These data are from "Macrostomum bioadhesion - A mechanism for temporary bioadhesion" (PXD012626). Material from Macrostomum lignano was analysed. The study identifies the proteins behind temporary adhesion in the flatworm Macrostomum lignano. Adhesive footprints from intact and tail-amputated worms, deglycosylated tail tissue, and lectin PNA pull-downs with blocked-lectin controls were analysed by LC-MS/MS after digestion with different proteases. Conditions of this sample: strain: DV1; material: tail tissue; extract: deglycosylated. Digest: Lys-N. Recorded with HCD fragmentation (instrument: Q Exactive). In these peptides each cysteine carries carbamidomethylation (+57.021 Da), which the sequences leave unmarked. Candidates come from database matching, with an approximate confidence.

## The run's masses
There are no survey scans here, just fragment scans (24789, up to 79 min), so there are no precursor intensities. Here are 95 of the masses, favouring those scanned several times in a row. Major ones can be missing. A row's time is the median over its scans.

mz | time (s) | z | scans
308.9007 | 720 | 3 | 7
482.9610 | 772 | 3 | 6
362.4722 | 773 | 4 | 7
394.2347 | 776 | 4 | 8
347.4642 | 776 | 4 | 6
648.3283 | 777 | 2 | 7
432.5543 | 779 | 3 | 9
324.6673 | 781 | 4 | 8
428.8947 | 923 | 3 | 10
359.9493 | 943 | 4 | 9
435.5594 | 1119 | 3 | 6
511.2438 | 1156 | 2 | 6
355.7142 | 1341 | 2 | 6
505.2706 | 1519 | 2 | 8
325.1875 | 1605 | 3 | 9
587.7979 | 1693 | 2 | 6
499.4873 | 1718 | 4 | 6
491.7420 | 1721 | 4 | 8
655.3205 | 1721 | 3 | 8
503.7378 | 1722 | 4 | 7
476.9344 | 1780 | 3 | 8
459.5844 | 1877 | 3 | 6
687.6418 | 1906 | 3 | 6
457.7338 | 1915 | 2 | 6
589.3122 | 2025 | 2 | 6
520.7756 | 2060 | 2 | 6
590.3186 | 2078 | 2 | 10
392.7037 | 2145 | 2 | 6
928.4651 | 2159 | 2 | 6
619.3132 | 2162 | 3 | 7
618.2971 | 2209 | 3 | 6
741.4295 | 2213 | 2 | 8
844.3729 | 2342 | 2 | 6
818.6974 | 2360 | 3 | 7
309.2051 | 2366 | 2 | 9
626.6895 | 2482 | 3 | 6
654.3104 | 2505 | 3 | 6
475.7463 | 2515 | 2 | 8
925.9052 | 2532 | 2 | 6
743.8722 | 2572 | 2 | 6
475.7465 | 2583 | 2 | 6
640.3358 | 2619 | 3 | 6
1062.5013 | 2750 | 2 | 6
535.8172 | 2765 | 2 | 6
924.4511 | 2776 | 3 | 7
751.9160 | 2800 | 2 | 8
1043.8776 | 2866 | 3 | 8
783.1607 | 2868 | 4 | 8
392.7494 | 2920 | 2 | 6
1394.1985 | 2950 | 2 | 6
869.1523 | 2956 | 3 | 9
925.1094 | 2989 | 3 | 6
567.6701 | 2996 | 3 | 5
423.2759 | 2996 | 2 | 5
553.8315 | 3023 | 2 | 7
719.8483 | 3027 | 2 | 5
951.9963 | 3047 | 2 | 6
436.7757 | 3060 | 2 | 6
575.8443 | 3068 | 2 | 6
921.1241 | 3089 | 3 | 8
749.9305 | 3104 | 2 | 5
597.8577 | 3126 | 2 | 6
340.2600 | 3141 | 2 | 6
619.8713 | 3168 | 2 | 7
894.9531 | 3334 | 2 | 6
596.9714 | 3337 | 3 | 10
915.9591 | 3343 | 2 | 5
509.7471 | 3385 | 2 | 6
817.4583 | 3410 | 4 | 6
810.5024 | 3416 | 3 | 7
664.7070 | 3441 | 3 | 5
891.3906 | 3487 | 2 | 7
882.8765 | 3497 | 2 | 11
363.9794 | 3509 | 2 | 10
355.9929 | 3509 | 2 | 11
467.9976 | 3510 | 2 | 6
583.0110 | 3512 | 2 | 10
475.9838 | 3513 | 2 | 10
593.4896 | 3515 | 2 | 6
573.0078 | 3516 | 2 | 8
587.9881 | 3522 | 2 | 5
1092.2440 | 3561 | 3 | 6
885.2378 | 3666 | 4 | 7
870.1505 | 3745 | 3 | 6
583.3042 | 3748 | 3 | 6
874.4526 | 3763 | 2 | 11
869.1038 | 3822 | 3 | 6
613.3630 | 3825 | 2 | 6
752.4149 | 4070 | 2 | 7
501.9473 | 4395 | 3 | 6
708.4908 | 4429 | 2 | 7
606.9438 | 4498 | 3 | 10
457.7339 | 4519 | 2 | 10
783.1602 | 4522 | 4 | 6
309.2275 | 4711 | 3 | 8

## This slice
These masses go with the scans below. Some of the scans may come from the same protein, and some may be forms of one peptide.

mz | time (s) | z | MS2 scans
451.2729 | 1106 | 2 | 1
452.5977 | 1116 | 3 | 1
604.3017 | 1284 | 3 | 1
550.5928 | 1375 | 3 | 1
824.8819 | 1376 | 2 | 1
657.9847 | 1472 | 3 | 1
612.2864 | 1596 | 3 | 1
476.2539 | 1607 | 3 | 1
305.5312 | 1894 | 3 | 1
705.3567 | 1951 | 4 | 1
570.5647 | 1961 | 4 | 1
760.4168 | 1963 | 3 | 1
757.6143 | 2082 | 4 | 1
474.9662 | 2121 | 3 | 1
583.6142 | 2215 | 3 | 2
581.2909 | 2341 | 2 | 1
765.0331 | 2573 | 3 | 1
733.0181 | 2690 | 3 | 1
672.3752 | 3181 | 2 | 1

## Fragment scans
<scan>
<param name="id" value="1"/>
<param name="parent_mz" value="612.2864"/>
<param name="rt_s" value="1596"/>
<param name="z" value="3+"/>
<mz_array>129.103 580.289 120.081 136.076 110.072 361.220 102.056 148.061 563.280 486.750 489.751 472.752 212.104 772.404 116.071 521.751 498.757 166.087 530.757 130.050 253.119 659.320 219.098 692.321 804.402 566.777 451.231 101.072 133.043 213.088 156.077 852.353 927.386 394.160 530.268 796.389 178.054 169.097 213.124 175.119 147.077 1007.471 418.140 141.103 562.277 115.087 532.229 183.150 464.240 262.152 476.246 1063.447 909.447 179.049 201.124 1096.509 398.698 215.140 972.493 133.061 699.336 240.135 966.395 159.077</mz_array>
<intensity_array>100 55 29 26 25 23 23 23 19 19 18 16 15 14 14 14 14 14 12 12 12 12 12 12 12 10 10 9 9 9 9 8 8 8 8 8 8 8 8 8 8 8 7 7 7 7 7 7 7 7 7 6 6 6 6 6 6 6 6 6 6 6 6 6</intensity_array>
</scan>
Possible identities:
- KICQELPNCESDSRV (0.90)
Assigned peaks:
| m/z | ion |
|---|---|
| 361.220 | y3 |
| 102.056 | immonium E |
| 563.280 | y5 |
| 772.404 | b6 |
| 659.320 | b5 |
| 692.321 | y6 |
| 101.072 | immonium Q |
| 133.043 | immonium C(cam) |
| 852.353 | y7 |
| 532.229 | y9(2+) |
| 476.246 | y4 |
| 1063.447 | y9 |
| 966.395 | y8 |

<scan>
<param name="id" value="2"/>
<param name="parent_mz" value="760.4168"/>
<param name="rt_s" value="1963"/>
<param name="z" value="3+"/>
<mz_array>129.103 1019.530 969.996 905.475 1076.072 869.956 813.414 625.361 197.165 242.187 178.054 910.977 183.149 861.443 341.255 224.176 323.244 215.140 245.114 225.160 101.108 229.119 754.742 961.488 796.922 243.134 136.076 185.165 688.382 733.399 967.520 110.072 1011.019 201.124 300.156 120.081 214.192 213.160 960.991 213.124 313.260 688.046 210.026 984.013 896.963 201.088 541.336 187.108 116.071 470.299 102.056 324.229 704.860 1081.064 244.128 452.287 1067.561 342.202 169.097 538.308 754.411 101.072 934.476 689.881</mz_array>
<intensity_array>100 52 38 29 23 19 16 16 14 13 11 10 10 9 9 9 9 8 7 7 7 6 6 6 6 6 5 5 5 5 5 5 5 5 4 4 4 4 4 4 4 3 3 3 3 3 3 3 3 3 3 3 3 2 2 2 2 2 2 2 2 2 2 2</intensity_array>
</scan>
Possible identities:
- KLVEALCSEHGVRLVRVDQA (0.99)
Assigned peaks:
| m/z | ion |
|---|---|
| 1019.530 | y18(2+) |
| 969.996 | y17(2+) |
| 905.475 | y16(2+) |
| 1076.072 | y19(2+) |
| 869.956 | y15(2+) |
| 813.414 | y14(2+) |
| 625.361 | y11(2+) |
| 242.187 | b2 |
| 861.443 | y15-NH3(2+) |
| 341.255 | b3 |
| 224.176 | b2-H2O |
| 323.244 | b3-H2O |
| 225.160 | b2-NH3 |
| 101.108 | a1 |
| 229.119 | VE internal |
| 754.742 | prec-NH3(3+) |
| 961.488 | y17-NH3(2+) |
| 185.165 | LV-CO internal |
| 733.399 | y13(2+) |
| 110.072 | immonium H |
| 1011.019 | y18-NH3(2+) |
| 201.124 | VE-CO internal |
| 300.156 | VEA internal |
| 214.192 | a2 |
| 213.160 | LV internal |
| 960.991 | y17-H2O(2+) |
| 313.260 | a3 |
| 896.963 | y16-NH3(2+) |
| 201.088 | y2-NH3 |
| 541.336 | b5 |
| 470.299 | b4 |
| 102.056 | immonium E |
| 324.229 | b3-NH3 |
| 452.287 | b4-H2O |
| 1067.561 | y19-NH3(2+) |
| 342.202 | LVE internal |
| 754.411 | prec-H2O(3+) |
| 101.072 | immonium Q |
| 689.881 | y12(2+) |

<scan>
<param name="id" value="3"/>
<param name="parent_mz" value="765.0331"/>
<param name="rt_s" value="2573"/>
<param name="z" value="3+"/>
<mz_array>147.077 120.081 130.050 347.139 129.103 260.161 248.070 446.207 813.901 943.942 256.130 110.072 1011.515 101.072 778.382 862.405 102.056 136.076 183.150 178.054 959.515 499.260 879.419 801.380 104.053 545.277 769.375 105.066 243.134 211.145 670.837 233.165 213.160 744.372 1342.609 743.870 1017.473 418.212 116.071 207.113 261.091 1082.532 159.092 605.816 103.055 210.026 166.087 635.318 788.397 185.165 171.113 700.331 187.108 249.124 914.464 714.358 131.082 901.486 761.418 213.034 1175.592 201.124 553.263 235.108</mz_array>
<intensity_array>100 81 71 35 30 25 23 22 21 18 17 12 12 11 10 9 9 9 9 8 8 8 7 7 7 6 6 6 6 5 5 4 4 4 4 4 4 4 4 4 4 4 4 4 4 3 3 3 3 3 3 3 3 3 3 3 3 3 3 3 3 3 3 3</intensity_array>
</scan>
Possible identities:
- SCVVVKDLGSSHASQAMEFLQ (0.90)
Assigned peaks:
| m/z | ion |
|---|---|
| 147.077 | y1 |
| 120.081 | immonium F |
| 130.050 | y1-NH3 |
| 347.139 | b3 |
| 260.161 | y2 |
| 248.070 | b2 |
| 446.207 | b4 |
| 813.901 | b16(2+) |
| 943.942 | b18(2+) |
| 110.072 | immonium H |
| 101.072 | immonium Q |
| 778.382 | b15(2+) |
| 102.056 | immonium E |
| 879.419 | b17(2+) |
| 104.053 | immonium M |
| 545.277 | b5 |
| 769.375 | b15-H2O(2+) |
| 243.134 | y2-NH3 |
| 670.837 | b13(2+) |
| 1017.473 | b19(2+) |
| 418.212 | a4 |
| 261.091 | ME internal |
| 635.318 | b12(2+) |
| 788.397 | b7 |
| 171.113 | LG internal |
| 714.358 | b14(2+) |
| 901.486 | b8 |

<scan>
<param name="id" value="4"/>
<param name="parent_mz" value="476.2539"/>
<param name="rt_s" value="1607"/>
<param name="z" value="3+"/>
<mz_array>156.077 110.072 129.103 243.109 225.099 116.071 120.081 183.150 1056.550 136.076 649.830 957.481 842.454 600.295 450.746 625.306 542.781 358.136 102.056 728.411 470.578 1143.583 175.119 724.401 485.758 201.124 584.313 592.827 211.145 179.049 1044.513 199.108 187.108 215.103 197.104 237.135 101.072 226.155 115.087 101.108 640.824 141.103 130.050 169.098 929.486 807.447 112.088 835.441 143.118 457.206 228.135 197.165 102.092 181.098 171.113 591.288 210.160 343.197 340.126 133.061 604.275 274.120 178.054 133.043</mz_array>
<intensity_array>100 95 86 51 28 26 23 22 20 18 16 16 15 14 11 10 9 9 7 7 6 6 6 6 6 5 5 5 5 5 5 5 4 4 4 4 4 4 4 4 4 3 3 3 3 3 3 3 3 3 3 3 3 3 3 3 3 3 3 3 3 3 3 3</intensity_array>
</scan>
Possible identities:
- KVDNPRLFVDSH (0.99)
Assigned peaks:
| m/z | ion |
|---|---|
| 156.077 | y1 |
| 110.072 | immonium H |
| 243.109 | y2 |
| 225.099 | y2-H2O |
| 120.081 | immonium F |
| 649.830 | y11(2+) |
| 600.295 | y10(2+) |
| 542.781 | y9(2+) |
| 358.136 | y3 |
| 728.411 | PRLFVD internal |
| 470.578 | prec-NH3(3+) |
| 485.758 | y8(2+) |
| 584.313 | b10-NH3(2+) |
| 592.827 | b10(2+) |
| 211.145 | b2-NH3 |
| 187.108 | VD-CO internal |
| 215.103 | VD internal |
| 101.108 | a1 |
| 640.824 | y11-H2O(2+) |
| 112.088 | immonium R-NH3 |
| 457.206 | y4 |
| 591.288 | y10-H2O(2+) |
| 210.160 | b2-H2O |
| 343.197 | b3 |
| 340.126 | y3-H2O |
| 604.275 | y5 |

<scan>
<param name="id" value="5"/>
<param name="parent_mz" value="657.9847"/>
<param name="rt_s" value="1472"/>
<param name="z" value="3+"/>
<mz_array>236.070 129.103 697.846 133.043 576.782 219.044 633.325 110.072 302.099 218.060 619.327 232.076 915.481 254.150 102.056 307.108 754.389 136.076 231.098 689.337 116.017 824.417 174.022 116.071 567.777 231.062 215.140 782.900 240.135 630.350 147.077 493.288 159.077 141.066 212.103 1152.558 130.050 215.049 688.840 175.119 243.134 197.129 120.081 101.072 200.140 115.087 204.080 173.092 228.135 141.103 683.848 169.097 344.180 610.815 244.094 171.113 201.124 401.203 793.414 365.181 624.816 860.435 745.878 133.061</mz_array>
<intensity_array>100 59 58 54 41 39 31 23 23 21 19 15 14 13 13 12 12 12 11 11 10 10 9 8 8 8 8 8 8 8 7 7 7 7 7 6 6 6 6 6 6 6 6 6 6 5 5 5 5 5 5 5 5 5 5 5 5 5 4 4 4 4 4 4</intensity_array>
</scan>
Possible identities:
- KAGVHHYTGSNIELGTACG (0.99)
Assigned peaks:
| m/z | ion |
|---|---|
| 236.070 | y2 |
| 697.846 | b13(2+) |
| 133.043 | immonium C(cam) |
| 576.782 | b11(2+) |
| 633.325 | b12(2+) |
| 110.072 | immonium H |
| 218.060 | y2-H2O |
| 232.076 | AC internal |
| 102.056 | immonium E |
| 307.108 | y3 |
| 754.389 | b14(2+) |
| 136.076 | immonium Y |
| 689.337 | b13-NH3(2+) |
| 824.417 | b16-H2O(2+) |
| 567.777 | b11-H2O(2+) |
| 215.140 | IE-CO internal |
| 782.900 | b15(2+) |
| 240.135 | b3-NH3 |
| 630.350 | b6 |
| 493.288 | b5 |
| 159.077 | TG internal |
| 141.066 | TG-H2O internal |
| 1152.558 | b11 |
| 688.840 | b13-H2O(2+) |
| 243.134 | IE internal |
| 200.140 | b2 |
| 204.080 | AC-CO internal |
| 173.092 | TA internal |
| 228.135 | NI internal |
| 171.113 | LG internal |
| 401.203 | ELGT internal |
| 793.414 | b7 |
| 624.816 | b12-NH3(2+) |
| 860.435 | b17-NH3(2+) |
| 745.878 | b14-NH3(2+) |

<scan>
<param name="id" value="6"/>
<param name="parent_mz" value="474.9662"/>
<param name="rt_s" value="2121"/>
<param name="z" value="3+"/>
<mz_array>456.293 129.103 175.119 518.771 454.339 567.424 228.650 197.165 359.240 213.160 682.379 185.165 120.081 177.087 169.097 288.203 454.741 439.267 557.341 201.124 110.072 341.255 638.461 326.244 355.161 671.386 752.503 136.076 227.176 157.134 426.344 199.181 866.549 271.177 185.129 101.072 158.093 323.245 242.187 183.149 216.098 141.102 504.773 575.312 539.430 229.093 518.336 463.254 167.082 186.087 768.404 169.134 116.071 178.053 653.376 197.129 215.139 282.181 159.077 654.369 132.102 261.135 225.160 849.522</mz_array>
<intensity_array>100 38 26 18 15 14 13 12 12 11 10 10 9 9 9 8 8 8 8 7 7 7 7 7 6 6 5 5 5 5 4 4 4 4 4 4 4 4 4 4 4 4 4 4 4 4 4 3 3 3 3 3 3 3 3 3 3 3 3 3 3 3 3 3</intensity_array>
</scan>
Possible identities:
- KLVILANNTPALR (0.99)
Assigned peaks:
| m/z | ion |
|---|---|
| 456.293 | y4 |
| 175.119 | y1 |
| 454.339 | b4 |
| 567.424 | b5 |
| 228.650 | y4(2+) |
| 359.240 | y3 |
| 213.160 | LV internal |
| 185.165 | LV-CO internal |
| 169.097 | PA internal |
| 288.203 | y2 |
| 439.267 | y4-NH3 |
| 557.341 | y5 |
| 341.255 | b3 |
| 638.461 | b6 |
| 326.244 | LVI internal |
| 671.386 | y6 |
| 752.503 | b7 |
| 227.176 | IL internal |
| 157.134 | LA-CO internal |
| 426.344 | a4 |
| 199.181 | IL-CO internal |
| 866.549 | b8 |
| 271.177 | y2-NH3 |
| 185.129 | LA internal |
| 158.093 | y1-NH3 |
| 323.245 | b3-H2O |
| 242.187 | b2 |
| 216.098 | NT internal |
| 141.102 | PA-CO internal |
| 539.430 | a5 |
| 229.093 | NN internal |
| 186.087 | AN internal |
| 768.404 | y7-NH3 |
| 653.376 | y6-H2O |
| 282.181 | PAL internal |
| 225.160 | b2-NH3 |
| 849.522 | b8-NH3 |

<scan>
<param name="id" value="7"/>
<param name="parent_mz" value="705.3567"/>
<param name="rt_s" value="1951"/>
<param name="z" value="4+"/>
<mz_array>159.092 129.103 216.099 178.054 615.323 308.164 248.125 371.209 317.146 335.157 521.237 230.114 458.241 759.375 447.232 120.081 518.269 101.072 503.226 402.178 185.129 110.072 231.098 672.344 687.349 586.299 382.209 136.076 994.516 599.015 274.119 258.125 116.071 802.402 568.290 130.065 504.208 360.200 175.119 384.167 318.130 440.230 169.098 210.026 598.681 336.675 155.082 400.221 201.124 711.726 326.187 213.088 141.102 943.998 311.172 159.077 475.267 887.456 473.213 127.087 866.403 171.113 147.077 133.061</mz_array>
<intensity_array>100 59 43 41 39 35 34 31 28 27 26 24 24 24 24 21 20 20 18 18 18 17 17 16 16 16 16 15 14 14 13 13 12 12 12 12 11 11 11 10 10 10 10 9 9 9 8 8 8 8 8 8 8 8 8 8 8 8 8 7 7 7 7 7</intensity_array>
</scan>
Possible identities:
- KLNVWSVASTTDNGRAESAASGPASGQR at M+1 (0.90)
Assigned peaks:
| m/z | ion |
|---|---|
| 159.092 | immonium W |
| 216.099 | ASG internal |
| 615.323 | y6 |
| 308.164 | y6(2+) |
| 317.146 | SAAS internal |
| 230.114 | SAA internal |
| 759.375 | y8 |
| 447.232 | y4 |
| 518.269 | y5 |
| 101.072 | immonium Q |
| 672.344 | y7 |
| 360.200 | y3 |
| 175.119 | y1 |
| 318.130 | TTD internal |
| 336.675 | y7(2+) |
| 866.403 | y18(2+) |

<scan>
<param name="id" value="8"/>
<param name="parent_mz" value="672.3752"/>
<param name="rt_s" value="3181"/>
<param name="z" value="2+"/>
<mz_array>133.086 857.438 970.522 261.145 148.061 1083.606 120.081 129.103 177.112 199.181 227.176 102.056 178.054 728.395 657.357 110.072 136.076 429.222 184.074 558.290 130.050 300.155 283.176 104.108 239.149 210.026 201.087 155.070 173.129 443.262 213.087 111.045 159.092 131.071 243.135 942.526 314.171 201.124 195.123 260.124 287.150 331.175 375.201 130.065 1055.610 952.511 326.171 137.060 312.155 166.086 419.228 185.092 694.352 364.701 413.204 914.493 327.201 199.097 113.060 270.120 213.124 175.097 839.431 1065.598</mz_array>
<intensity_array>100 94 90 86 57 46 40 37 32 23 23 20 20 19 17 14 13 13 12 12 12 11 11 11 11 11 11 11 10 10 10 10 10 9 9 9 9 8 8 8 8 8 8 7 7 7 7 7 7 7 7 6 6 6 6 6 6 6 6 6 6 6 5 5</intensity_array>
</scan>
Possible identities:
- KASGVDVAELLLE (0.99)
Assigned peaks:
| m/z | ion |
|---|---|
| 857.438 | b9 |
| 970.522 | b10 |
| 261.145 | y2 |
| 148.061 | y1 |
| 1083.606 | b11 |
| 199.181 | LL-CO internal |
| 227.176 | LL internal |
| 102.056 | immonium E |
| 728.395 | b8 |
| 657.357 | b7 |
| 429.222 | b9(2+) |
| 558.290 | b6 |
| 130.050 | y1-H2O |
| 300.155 | VAE internal |
| 201.087 | AE internal |
| 443.262 | b5 |
| 243.135 | y2-H2O |
| 942.526 | a10 |
| 314.171 | VDV internal |
| 1055.610 | a11 |
| 952.511 | b10-H2O |
| 364.701 | b8(2+) |
| 839.431 | b9-H2O |
| 1065.598 | b11-H2O |

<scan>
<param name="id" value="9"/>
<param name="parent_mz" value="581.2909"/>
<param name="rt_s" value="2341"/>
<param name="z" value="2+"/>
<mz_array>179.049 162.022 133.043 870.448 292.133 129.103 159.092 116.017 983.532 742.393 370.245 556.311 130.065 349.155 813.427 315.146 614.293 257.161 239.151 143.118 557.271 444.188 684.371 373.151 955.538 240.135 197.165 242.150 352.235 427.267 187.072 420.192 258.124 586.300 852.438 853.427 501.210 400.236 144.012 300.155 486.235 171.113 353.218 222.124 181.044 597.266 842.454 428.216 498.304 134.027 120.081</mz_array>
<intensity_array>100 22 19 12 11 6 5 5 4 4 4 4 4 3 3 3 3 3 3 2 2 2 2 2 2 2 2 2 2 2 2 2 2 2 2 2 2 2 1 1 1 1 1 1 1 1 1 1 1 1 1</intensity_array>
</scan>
Possible identities:
- KQLGEWAGLC (0.99)
Assigned peaks:
| m/z | ion |
|---|---|
| 179.049 | y1 |
| 133.043 | immonium C(cam) |
| 870.448 | b8 |
| 292.133 | y2 |
| 159.092 | immonium W |
| 983.532 | b9 |
| 742.393 | b6 |
| 370.245 | b3 |
| 556.311 | b5 |
| 349.155 | y3 |
| 813.427 | b7 |
| 315.146 | WAG internal |
| 257.161 | b2 |
| 239.151 | b2-H2O |
| 143.118 | LG-CO internal |
| 444.188 | GEWA internal |
| 373.151 | GEW internal |
| 955.538 | a9 |
| 240.135 | b2-NH3 |
| 242.150 | QL internal |
| 352.235 | b3-H2O |
| 427.267 | b4 |
| 187.072 | GE internal |
| 420.192 | y4 |
| 258.124 | WA internal |
| 852.438 | b8-H2O |
| 853.427 | b8-NH3 |
| 300.155 | LGE internal |
| 486.235 | LGEW internal |
| 171.113 | LG internal |
| 353.218 | b3-NH3 |
| 842.454 | a8 |
| 428.216 | QLGE internal |

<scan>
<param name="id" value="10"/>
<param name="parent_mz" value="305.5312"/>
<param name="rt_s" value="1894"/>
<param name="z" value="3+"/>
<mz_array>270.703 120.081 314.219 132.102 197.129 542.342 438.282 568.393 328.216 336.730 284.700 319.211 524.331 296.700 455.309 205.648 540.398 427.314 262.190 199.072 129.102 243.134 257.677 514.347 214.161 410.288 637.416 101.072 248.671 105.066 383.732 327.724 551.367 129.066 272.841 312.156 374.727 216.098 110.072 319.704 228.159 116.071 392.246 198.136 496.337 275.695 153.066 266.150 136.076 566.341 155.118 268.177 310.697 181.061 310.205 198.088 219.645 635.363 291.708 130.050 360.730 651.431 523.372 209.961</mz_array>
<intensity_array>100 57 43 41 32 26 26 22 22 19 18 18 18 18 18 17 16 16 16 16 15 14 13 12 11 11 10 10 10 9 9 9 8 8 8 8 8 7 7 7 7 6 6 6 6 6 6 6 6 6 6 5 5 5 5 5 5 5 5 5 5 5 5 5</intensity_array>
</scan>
Possible identities:
- KRGLLSQL (0.99)
Assigned peaks:
| m/z | ion |
|---|---|
| 132.102 | y1 |
| 438.282 | b4-NH3 |
| 568.393 | b5 |
| 328.216 | b6(2+) |
| 284.700 | b5(2+) |
| 319.211 | b6-H2O(2+) |
| 455.309 | b4 |
| 540.398 | a5 |
| 427.314 | a4 |
| 243.134 | y2-NH3 |
| 637.416 | b6-H2O |
| 101.072 | immonium Q |
| 383.732 | b7-NH3(2+) |
| 551.367 | b5-NH3 |
| 319.704 | b6-NH3(2+) |
| 228.159 | b4(2+) |
| 392.246 | b7(2+) |
| 275.695 | b5-H2O(2+) |
| 268.177 | b2-NH3 |
| 219.645 | b4-NH3(2+) |

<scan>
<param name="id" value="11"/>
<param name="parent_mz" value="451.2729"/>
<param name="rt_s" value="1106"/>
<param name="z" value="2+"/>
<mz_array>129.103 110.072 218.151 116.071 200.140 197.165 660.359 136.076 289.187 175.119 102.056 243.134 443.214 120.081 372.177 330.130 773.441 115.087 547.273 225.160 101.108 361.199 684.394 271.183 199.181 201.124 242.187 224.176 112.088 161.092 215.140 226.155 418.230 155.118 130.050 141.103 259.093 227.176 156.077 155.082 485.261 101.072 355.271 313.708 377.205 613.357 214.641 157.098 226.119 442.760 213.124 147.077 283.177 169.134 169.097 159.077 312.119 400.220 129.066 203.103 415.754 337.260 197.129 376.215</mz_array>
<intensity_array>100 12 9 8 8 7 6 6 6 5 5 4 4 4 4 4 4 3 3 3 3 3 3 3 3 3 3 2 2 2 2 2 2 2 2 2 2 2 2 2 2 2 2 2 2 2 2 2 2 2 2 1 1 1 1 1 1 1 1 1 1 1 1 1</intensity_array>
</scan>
Possible identities:
- KLIEEAKA (0.99)
Assigned peaks:
| m/z | ion |
|---|---|
| 218.151 | y2 |
| 200.140 | y2-H2O |
| 660.359 | y6 |
| 289.187 | y3 |
| 102.056 | immonium E |
| 773.441 | y7 |
| 547.273 | y5 |
| 225.160 | b2-NH3 |
| 101.108 | a1 |
| 684.394 | b6 |
| 201.124 | y2-NH3 |
| 242.187 | b2 |
| 224.176 | b2-H2O |
| 418.230 | y4 |
| 355.271 | b3 |
| 613.357 | b5 |
| 442.760 | prec-NH3(2+) |
| 400.220 | y4-H2O |
| 337.260 | b3-H2O |

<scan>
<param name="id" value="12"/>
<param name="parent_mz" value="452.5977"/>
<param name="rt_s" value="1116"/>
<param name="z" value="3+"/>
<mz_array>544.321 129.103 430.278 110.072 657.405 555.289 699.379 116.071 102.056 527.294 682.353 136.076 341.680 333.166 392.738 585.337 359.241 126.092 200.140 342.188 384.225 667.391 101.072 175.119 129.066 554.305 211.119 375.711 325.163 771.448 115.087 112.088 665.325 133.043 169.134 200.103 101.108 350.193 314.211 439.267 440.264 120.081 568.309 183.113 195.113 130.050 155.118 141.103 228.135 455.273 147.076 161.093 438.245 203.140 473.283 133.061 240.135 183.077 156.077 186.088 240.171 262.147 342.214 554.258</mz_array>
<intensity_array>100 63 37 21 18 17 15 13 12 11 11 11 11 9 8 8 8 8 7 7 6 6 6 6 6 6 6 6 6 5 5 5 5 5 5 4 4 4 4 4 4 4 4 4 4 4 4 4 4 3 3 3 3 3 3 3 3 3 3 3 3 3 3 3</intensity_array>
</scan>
Possible identities:
- KKAQENINARLA (0.99)
Assigned peaks:
| m/z | ion |
|---|---|
| 544.321 | y5 |
| 129.103 | b2(2+) |
| 430.278 | y4 |
| 657.405 | y6 |
| 699.379 | b6 |
| 102.056 | immonium E |
| 527.294 | y5-NH3 |
| 682.353 | b6-NH3 |
| 341.680 | b6-NH3(2+) |
| 585.337 | b5 |
| 359.241 | y3 |
| 200.140 | KA internal |
| 342.188 | NAR internal |
| 101.072 | immonium Q |
| 771.448 | y7 |
| 112.088 | immonium R-NH3 |
| 200.103 | AQ internal |
| 101.108 | a1 |
| 350.193 | b6(2+) |
| 439.267 | b4-NH3 |
| 568.309 | b5-NH3 |
| 228.135 | NI internal |
| 455.273 | INAR internal |
| 203.140 | y2 |
| 186.088 | NA internal |
| 240.171 | b2-NH3 |
| 342.214 | y3-NH3 |

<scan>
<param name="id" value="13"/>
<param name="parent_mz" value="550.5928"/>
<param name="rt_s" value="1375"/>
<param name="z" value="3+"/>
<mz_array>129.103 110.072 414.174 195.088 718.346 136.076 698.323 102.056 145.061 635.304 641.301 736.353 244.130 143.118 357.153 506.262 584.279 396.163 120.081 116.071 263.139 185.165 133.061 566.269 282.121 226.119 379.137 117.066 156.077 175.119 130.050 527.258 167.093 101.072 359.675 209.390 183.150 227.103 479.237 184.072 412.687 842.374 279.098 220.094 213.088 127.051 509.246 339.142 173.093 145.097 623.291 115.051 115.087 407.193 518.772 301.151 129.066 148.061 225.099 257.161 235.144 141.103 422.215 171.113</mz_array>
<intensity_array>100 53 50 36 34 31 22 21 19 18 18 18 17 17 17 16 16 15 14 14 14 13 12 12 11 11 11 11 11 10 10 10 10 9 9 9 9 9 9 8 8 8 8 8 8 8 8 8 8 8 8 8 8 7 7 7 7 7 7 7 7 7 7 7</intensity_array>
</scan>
Possible identities:
- KDYVETAGSGGGIGHSN at M+1 (0.99)
Assigned peaks:
| m/z | ion |
|---|---|
| 110.072 | immonium H |
| 414.174 | y4 |
| 195.088 | GH internal |
| 718.346 | b6-H2O |
| 136.076 | immonium Y |
| 698.323 | y8 |
| 102.056 | immonium E |
| 145.061 | GS internal |
| 635.304 | b5 |
| 641.301 | y7 |
| 736.353 | b6 |
| 244.130 | b2 |
| 143.118 | GI-CO internal |
| 357.153 | y3 |
| 506.262 | b4 |
| 584.279 | y6 |
| 396.163 | y4-H2O |
| 263.139 | YV internal |
| 133.061 | y1 |
| 566.269 | y6-H2O |
| 282.121 | GHS internal |
| 226.119 | b2-H2O |
| 117.066 | GS-CO internal |
| 527.258 | y5 |
| 167.093 | GH-CO internal |
| 101.072 | AG-CO internal |
| 359.675 | b6-H2O(2+) |
| 227.103 | b2-NH3 |
| 412.687 | y10-H2O(2+) |
| 842.374 | y10 |
| 279.098 | DY internal |
| 220.094 | y2 |
| 127.051 | GS-H2O internal |
| 509.246 | y5-H2O |
| 339.142 | y3-H2O |
| 173.093 | TA internal |
| 145.097 | TA-CO internal |
| 623.291 | y7-H2O |
| 115.051 | y1-H2O |
| 407.193 | b3 |
| 129.066 | AG internal |
| 225.099 | HS internal |
| 235.144 | YV-CO internal |
| 171.113 | GI internal |

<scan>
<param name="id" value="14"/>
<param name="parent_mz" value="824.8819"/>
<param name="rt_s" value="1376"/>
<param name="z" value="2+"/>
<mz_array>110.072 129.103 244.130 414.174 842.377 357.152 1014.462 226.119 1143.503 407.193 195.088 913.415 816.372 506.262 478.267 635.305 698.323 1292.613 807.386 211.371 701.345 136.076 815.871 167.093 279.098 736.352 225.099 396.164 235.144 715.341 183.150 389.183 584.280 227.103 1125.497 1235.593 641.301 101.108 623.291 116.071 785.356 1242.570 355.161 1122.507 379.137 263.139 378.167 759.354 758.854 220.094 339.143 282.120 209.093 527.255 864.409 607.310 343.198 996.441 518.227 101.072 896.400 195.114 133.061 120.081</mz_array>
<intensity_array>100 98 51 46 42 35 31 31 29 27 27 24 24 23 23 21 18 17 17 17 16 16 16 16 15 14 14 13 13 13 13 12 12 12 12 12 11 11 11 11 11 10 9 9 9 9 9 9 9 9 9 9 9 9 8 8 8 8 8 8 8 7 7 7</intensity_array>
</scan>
Possible identities:
- KDYVETAGSGGGIGHSN (0.99)
Assigned peaks:
| m/z | ion |
|---|---|
| 110.072 | immonium H |
| 244.130 | b2 |
| 414.174 | y4 |
| 842.377 | y10 |
| 357.152 | y3 |
| 1014.462 | y12 |
| 226.119 | b2-H2O |
| 1143.503 | y13 |
| 407.193 | b3 |
| 195.088 | GH internal |
| 913.415 | y11 |
| 816.372 | prec-NH3(2+) |
| 506.262 | b4 |
| 478.267 | a4 |
| 635.305 | b5 |
| 698.323 | y8 |
| 1292.613 | b14 |
| 807.386 | b7 |
| 136.076 | immonium Y |
| 815.871 | prec-H2O(2+) |
| 167.093 | GH-CO internal |
| 279.098 | DY internal |
| 736.352 | b6 |
| 225.099 | HS internal |
| 396.164 | y4-H2O |
| 235.144 | YV-CO internal |
| 715.341 | b15(2+) |
| 389.183 | b3-H2O |
| 584.280 | y6 |
| 227.103 | b2-NH3 |
| 1125.497 | y13-H2O |
| 1235.593 | b13 |
| 641.301 | y7 |
| 101.108 | a1 |
| 623.291 | y7-H2O |
| 785.356 | y9 |
| 1242.570 | y14 |
| 1122.507 | b12 |
| 263.139 | YV internal |
| 378.167 | DYV internal |
| 759.354 | b16(2+) M+1 |
| 758.854 | b16(2+) |
| 220.094 | y2 |
| 339.143 | y3-H2O |
| 282.120 | GHS internal |
| 527.255 | y5 |
| 864.409 | b8 |
| 607.310 | a5 |
| 133.061 | y1 |

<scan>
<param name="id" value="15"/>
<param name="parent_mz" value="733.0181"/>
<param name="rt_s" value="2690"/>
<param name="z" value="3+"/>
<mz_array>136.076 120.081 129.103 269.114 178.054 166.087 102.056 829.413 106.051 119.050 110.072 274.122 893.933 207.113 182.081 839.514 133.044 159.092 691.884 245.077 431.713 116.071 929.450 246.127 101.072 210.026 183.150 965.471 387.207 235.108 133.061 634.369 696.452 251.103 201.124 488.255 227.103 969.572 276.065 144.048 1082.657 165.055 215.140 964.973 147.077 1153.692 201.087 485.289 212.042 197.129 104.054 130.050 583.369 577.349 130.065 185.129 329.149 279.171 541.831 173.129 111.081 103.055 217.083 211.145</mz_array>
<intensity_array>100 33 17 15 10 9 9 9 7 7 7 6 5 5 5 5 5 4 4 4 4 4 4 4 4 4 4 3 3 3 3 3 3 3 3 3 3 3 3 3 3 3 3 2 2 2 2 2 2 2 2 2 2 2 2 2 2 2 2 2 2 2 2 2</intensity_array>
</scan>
Possible identities:
- KRNALLCILANDCDEAAYS (0.99)
Assigned peaks:
| m/z | ion |
|---|---|
| 136.076 | immonium Y |
| 269.114 | y2 |
| 102.056 | immonium E |
| 829.413 | b14(2+) |
| 106.051 | y1 |
| 274.122 | LC internal |
| 893.933 | b15(2+) |
| 207.113 | AY-CO internal |
| 133.044 | immonium C(cam) |
| 691.884 | b12(2+) |
| 245.077 | DE internal |
| 929.450 | b16(2+) |
| 246.127 | LC-CO internal |
| 965.471 | b17(2+) M+1 |
| 387.207 | LLC internal |
| 235.108 | AY internal |
| 634.369 | b11(2+) |
| 696.452 | b6 |
| 251.103 | y2-H2O |
| 969.572 | b8 |
| 276.065 | DC internal |
| 1082.657 | b9 |
| 964.973 | b17(2+) |
| 1153.692 | b10 |
| 201.087 | EA internal |
| 485.289 | b8(2+) |
| 583.369 | b5 |
| 577.349 | b10(2+) |
| 185.129 | AL internal |
| 541.831 | b9(2+) |
| 217.083 | DE-CO internal |

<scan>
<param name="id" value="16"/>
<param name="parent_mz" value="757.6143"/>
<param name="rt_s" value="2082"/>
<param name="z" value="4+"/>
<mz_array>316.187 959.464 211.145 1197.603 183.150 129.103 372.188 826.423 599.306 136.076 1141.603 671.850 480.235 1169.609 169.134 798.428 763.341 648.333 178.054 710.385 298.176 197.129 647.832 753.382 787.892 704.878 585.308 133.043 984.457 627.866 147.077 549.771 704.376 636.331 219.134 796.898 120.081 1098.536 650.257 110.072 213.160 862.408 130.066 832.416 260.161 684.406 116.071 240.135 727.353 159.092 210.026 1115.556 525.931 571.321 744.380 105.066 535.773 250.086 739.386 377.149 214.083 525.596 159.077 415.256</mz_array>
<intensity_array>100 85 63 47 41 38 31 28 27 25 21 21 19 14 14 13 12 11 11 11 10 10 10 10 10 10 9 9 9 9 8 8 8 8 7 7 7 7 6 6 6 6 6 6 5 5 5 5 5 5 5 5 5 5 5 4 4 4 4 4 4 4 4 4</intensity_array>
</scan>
Possible identities:
- KRILEGCGGGSVGAYSASCGVPVIREDCA at M+2 (0.90)
Assigned peaks:
| m/z | ion |
|---|---|
| 959.464 | y8 |
| 1197.603 | b12-NH3 |
| 599.306 | b12-NH3(2+) |
| 136.076 | immonium Y |
| 671.850 | b14(2+) |
| 480.235 | y8(2+) |
| 763.341 | y6 |
| 710.385 | PVIRED internal |
| 753.382 | b15(2+) |
| 787.892 | b16-H2O(2+) |
| 133.043 | immonium C(cam) |
| 984.457 | b20(2+) |
| 549.771 | b11-NH3(2+) |
| 636.331 | b13(2+) |
| 796.898 | b16(2+) |
| 1098.536 | b11-NH3 |
| 650.257 | y5 |
| 862.408 | y7 |
| 832.416 | b17(2+) |
| 1115.556 | b11 |
| 744.380 | b15-H2O(2+) |
| 250.086 | y2 |

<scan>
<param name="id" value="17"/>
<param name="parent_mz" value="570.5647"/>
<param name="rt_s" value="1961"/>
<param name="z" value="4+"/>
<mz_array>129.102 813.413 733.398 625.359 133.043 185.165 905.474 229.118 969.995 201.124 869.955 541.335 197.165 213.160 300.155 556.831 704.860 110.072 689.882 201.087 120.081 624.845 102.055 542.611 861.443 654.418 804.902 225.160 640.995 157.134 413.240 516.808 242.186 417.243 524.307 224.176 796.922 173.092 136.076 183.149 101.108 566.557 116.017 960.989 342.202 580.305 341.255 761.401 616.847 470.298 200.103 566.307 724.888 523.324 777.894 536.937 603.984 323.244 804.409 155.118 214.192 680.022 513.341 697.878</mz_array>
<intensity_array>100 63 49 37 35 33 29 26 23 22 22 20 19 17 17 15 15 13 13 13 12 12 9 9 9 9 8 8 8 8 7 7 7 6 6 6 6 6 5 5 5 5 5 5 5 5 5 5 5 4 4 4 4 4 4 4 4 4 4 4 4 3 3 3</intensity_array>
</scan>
Same neutral mass as scan 2, at another charge and at about the same time. The peaks in common include that scan's b5, y11(2+), y12(2+), y13(2+), y14(2+), y15(2+), y16(2+) and y17(2+).
Possible identities:
- KLVEALCSEHGVRLVRVDQA (0.99)
Assigned peaks:
| m/z | ion |
|---|---|
| 813.413 | y14(2+) |
| 733.398 | y13(2+) |
| 625.359 | y11(2+) |
| 133.043 | immonium C(cam) |
| 185.165 | LV-CO internal |
| 905.474 | y16(2+) |
| 229.118 | VE internal |
| 969.995 | y17(2+) |
| 201.124 | VE-CO internal |
| 869.955 | y15(2+) |
| 541.335 | b5 |
| 213.160 | LV internal |
| 300.155 | VEA internal |
| 556.831 | y10(2+) |
| 110.072 | immonium H |
| 689.882 | y12(2+) |
| 201.087 | y2-NH3 |
| 102.055 | immonium E |
| 542.611 | y14(3+) |
| 861.443 | y15-NH3(2+) |
| 654.418 | b6 |
| 804.902 | y14-NH3(2+) |
| 225.160 | b2-NH3 |
| 413.240 | LVEA internal |
| 242.186 | b2 |
| 417.243 | y11(3+) |
| 524.307 | b5-NH3 |
| 224.176 | b2-H2O |
| 101.108 | a1 |
| 566.557 | prec-NH3(4+) M+1 |
| 960.989 | y17-H2O(2+) |
| 342.202 | LVE internal |
| 580.305 | y15(3+) |
| 341.255 | b3 |
| 616.847 | y11-NH3(2+) |
| 470.298 | b4 |
| 200.103 | y2-H2O |
| 566.307 | prec-NH3(4+) |
| 724.888 | y13-NH3(2+) |
| 523.324 | b5-H2O |
| 603.984 | y16(3+) |
| 323.244 | b3-H2O |
| 804.409 | y14-H2O(2+) |
| 214.192 | a2 |
| 680.022 | y18(3+) |
| 513.341 | a5 |

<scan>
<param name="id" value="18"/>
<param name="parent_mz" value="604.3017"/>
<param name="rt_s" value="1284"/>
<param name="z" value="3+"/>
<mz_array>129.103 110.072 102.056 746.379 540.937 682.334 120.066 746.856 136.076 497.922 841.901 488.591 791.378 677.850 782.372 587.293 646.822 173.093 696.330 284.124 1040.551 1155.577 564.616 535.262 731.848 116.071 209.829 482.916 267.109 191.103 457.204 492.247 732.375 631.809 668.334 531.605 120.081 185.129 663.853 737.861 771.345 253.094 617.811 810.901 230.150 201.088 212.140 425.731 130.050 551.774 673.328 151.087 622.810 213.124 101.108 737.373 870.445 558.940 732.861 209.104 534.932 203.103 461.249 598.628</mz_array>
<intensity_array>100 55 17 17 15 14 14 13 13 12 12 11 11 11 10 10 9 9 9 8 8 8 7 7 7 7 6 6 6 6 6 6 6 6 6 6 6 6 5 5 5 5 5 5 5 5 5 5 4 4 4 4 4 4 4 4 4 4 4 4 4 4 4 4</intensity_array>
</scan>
Possible identities:
- KTSMAHDGLSRGLHEAT (0.99)
Assigned peaks:
| m/z | ion |
|---|---|
| 110.072 | immonium H |
| 102.056 | y1-H2O |
| 746.379 | b14(2+) |
| 682.334 | y13(2+) |
| 120.066 | y1 |
| 841.901 | y16(2+) |
| 791.378 | y15(2+) |
| 677.850 | b13(2+) |
| 782.372 | y15-H2O(2+) |
| 646.822 | y12(2+) |
| 173.093 | y2-H2O |
| 1040.551 | y10 |
| 1155.577 | y11 |
| 267.109 | HE internal |
| 191.103 | y2 |
| 457.204 | y4 |
| 737.861 | b14-NH3(2+) |
| 771.345 | b7 |
| 253.094 | HD internal |
| 810.901 | b15(2+) |
| 230.150 | b2 |
| 201.088 | EA internal |
| 212.140 | b2-H2O |
| 213.124 | b2-NH3 |
| 101.108 | a1 |
| 737.373 | b14-H2O(2+) |
| 870.445 | y8 |
| 209.104 | AH internal |
| 598.628 | prec-NH3(3+) |

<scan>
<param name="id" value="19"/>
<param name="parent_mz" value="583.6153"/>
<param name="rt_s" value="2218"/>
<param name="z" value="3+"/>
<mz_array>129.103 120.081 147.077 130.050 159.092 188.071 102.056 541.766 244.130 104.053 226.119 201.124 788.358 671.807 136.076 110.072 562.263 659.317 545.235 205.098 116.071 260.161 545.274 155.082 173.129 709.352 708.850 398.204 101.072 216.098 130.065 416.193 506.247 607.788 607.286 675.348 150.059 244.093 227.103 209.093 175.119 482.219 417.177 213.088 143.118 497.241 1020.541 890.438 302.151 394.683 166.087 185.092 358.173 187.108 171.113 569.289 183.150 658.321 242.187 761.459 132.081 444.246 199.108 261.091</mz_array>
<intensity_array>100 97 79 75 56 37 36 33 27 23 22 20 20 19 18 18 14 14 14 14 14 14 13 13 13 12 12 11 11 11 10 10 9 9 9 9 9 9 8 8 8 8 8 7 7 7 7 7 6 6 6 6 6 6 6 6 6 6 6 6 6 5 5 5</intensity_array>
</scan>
Compared with scan 3, the neutral mass is about 544.25 Da lighter. The peaks in common include that scan's y1 and y2. Moved by the same mass, divided by the ion's charge: that scan's b15(2+) to 506.247 (b10(2+) here), b16(2+) to 541.766 (b11(2+) here), b17(2+) to 607.286 (b12(2+) here), b18(2+) to 671.807 (b13(2+) here).
Possible identities:
- KDLGSSHASQAMEFLQ (0.90)
Assigned peaks:
| m/z | ion |
|---|---|
| 120.081 | immonium F |
| 147.077 | y1 |
| 130.050 | y1-NH3 |
| 102.056 | immonium E |
| 541.766 | b11(2+) |
| 244.130 | b2 |
| 104.053 | immonium M |
| 226.119 | b2-H2O |
| 671.807 | b13(2+) |
| 110.072 | immonium H |
| 260.161 | y2 |
| 101.072 | immonium Q |
| 216.098 | SQ internal |
| 506.247 | b10(2+) |
| 607.788 | b12(2+) M+1 |
| 607.286 | b12(2+) |
| 227.103 | b2-NH3 |
| 143.118 | LG-CO internal |
| 497.241 | b10-H2O(2+) |
| 358.173 | ASQA internal |
| 171.113 | LG internal |
| 199.108 | b4-NH3(2+) |
| 261.091 | ME internal |

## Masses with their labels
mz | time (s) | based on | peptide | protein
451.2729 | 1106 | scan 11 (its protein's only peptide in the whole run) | KLIEEAKA | alanine transaminase (A0A1I8ICK6) (rests on one peptide)
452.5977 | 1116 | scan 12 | KKAQENINARLA | Large ribosomal subunit protein eL30 (A0A267H548)
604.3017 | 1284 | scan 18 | KTSMAHDGLSRGLHEAT | 40S ribosomal protein S12 (A0A267FMV0)
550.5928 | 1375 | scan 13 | KDYVETAGSGGGIGHSN at M+1 | TNase-like domain-containing protein (A0A267EPY9)
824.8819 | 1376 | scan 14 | KDYVETAGSGGGIGHSN | TNase-like domain-containing protein (A0A267EPY9)
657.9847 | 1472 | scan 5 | KAGVHHYTGSNIELGTACG | Large ribosomal subunit protein eL30 (A0A267H548)
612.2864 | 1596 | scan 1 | KICQELPNCESDSRV | VWFD domain-containing protein (A0A1I8GGF5)
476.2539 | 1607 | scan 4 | KVDNPRLFVDSH | TNase-like domain-containing protein (A0A267EPY9)
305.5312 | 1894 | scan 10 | KRGLLSQL | VWFD domain-containing protein (A0A1I8GGF5)
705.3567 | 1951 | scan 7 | KLNVWSVASTTDNGRAESAASGPASGQR at M+1 | TNase-like domain-containing protein (A0A267EPY9)
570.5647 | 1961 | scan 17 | KLVEALCSEHGVRLVRVDQA | 40S ribosomal protein S12 (A0A267FMV0)
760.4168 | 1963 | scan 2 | KLVEALCSEHGVRLVRVDQA | 40S ribosomal protein S12 (A0A267FMV0)
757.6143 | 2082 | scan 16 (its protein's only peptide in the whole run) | KRILEGCGGGSVGAYSASCGVPVIREDCA at M+2 | alanine transaminase (A0A1I8ICK6) (rests on one peptide)
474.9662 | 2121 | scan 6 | KLVILANNTPALR | Large ribosomal subunit protein eL30 (A0A267H548)
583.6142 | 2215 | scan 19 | KDLGSSHASQAMEFLQ | 40S ribosomal protein S12 (A0A267FMV0)
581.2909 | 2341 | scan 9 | KQLGEWAGLC | 40S ribosomal protein S12 (A0A267FMV0)
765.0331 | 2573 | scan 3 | SCVVVKDLGSSHASQAMEFLQ | 40S ribosomal protein S12 (A0A267FMV0)
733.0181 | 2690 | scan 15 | KRNALLCILANDCDEAAYS | 40S ribosomal protein S12 (A0A267FMV0)
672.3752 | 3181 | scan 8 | KASGVDVAELLLE | TNase-like domain-containing protein (A0A267EPY9)

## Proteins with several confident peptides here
- Scans 1 and 10: 2 peptides of VWFD domain-containing protein (A0A1I8GGF5). These scans cover residues 148-155 and 487-501 of its 3924 residues.
- Scans 2, 3, 9, 15, 17, 18 and 19: 6 peptides of 40S ribosomal protein S12 (BOX15_Mlig006428g1, A0A267FMV0). These scans cover residues 41-57, 62-110 and 125-145 of its 149 residues.
- Scans 4, 7, 8, 13 and 14: 4 peptides of TNase-like domain-containing protein (BOX15_Mlig010255g1, A0A267EPY9). These scans cover residues 176-187, 357-373, 693-720 and 893-905 of its 956 residues.
- Scans 5, 6 and 12: 3 peptides of Large ribosomal subunit protein eL30 (BOX15_Mlig031765g3, A0A267H548). These scans cover residues 9-20, 45-57 and 69-87 of its 110 residues.
- Scans 11 and 16: 2 peptides of alanine transaminase (A0A1I8ICK6). These scans cover residues 414-421 and 613-641 of its 974 residues.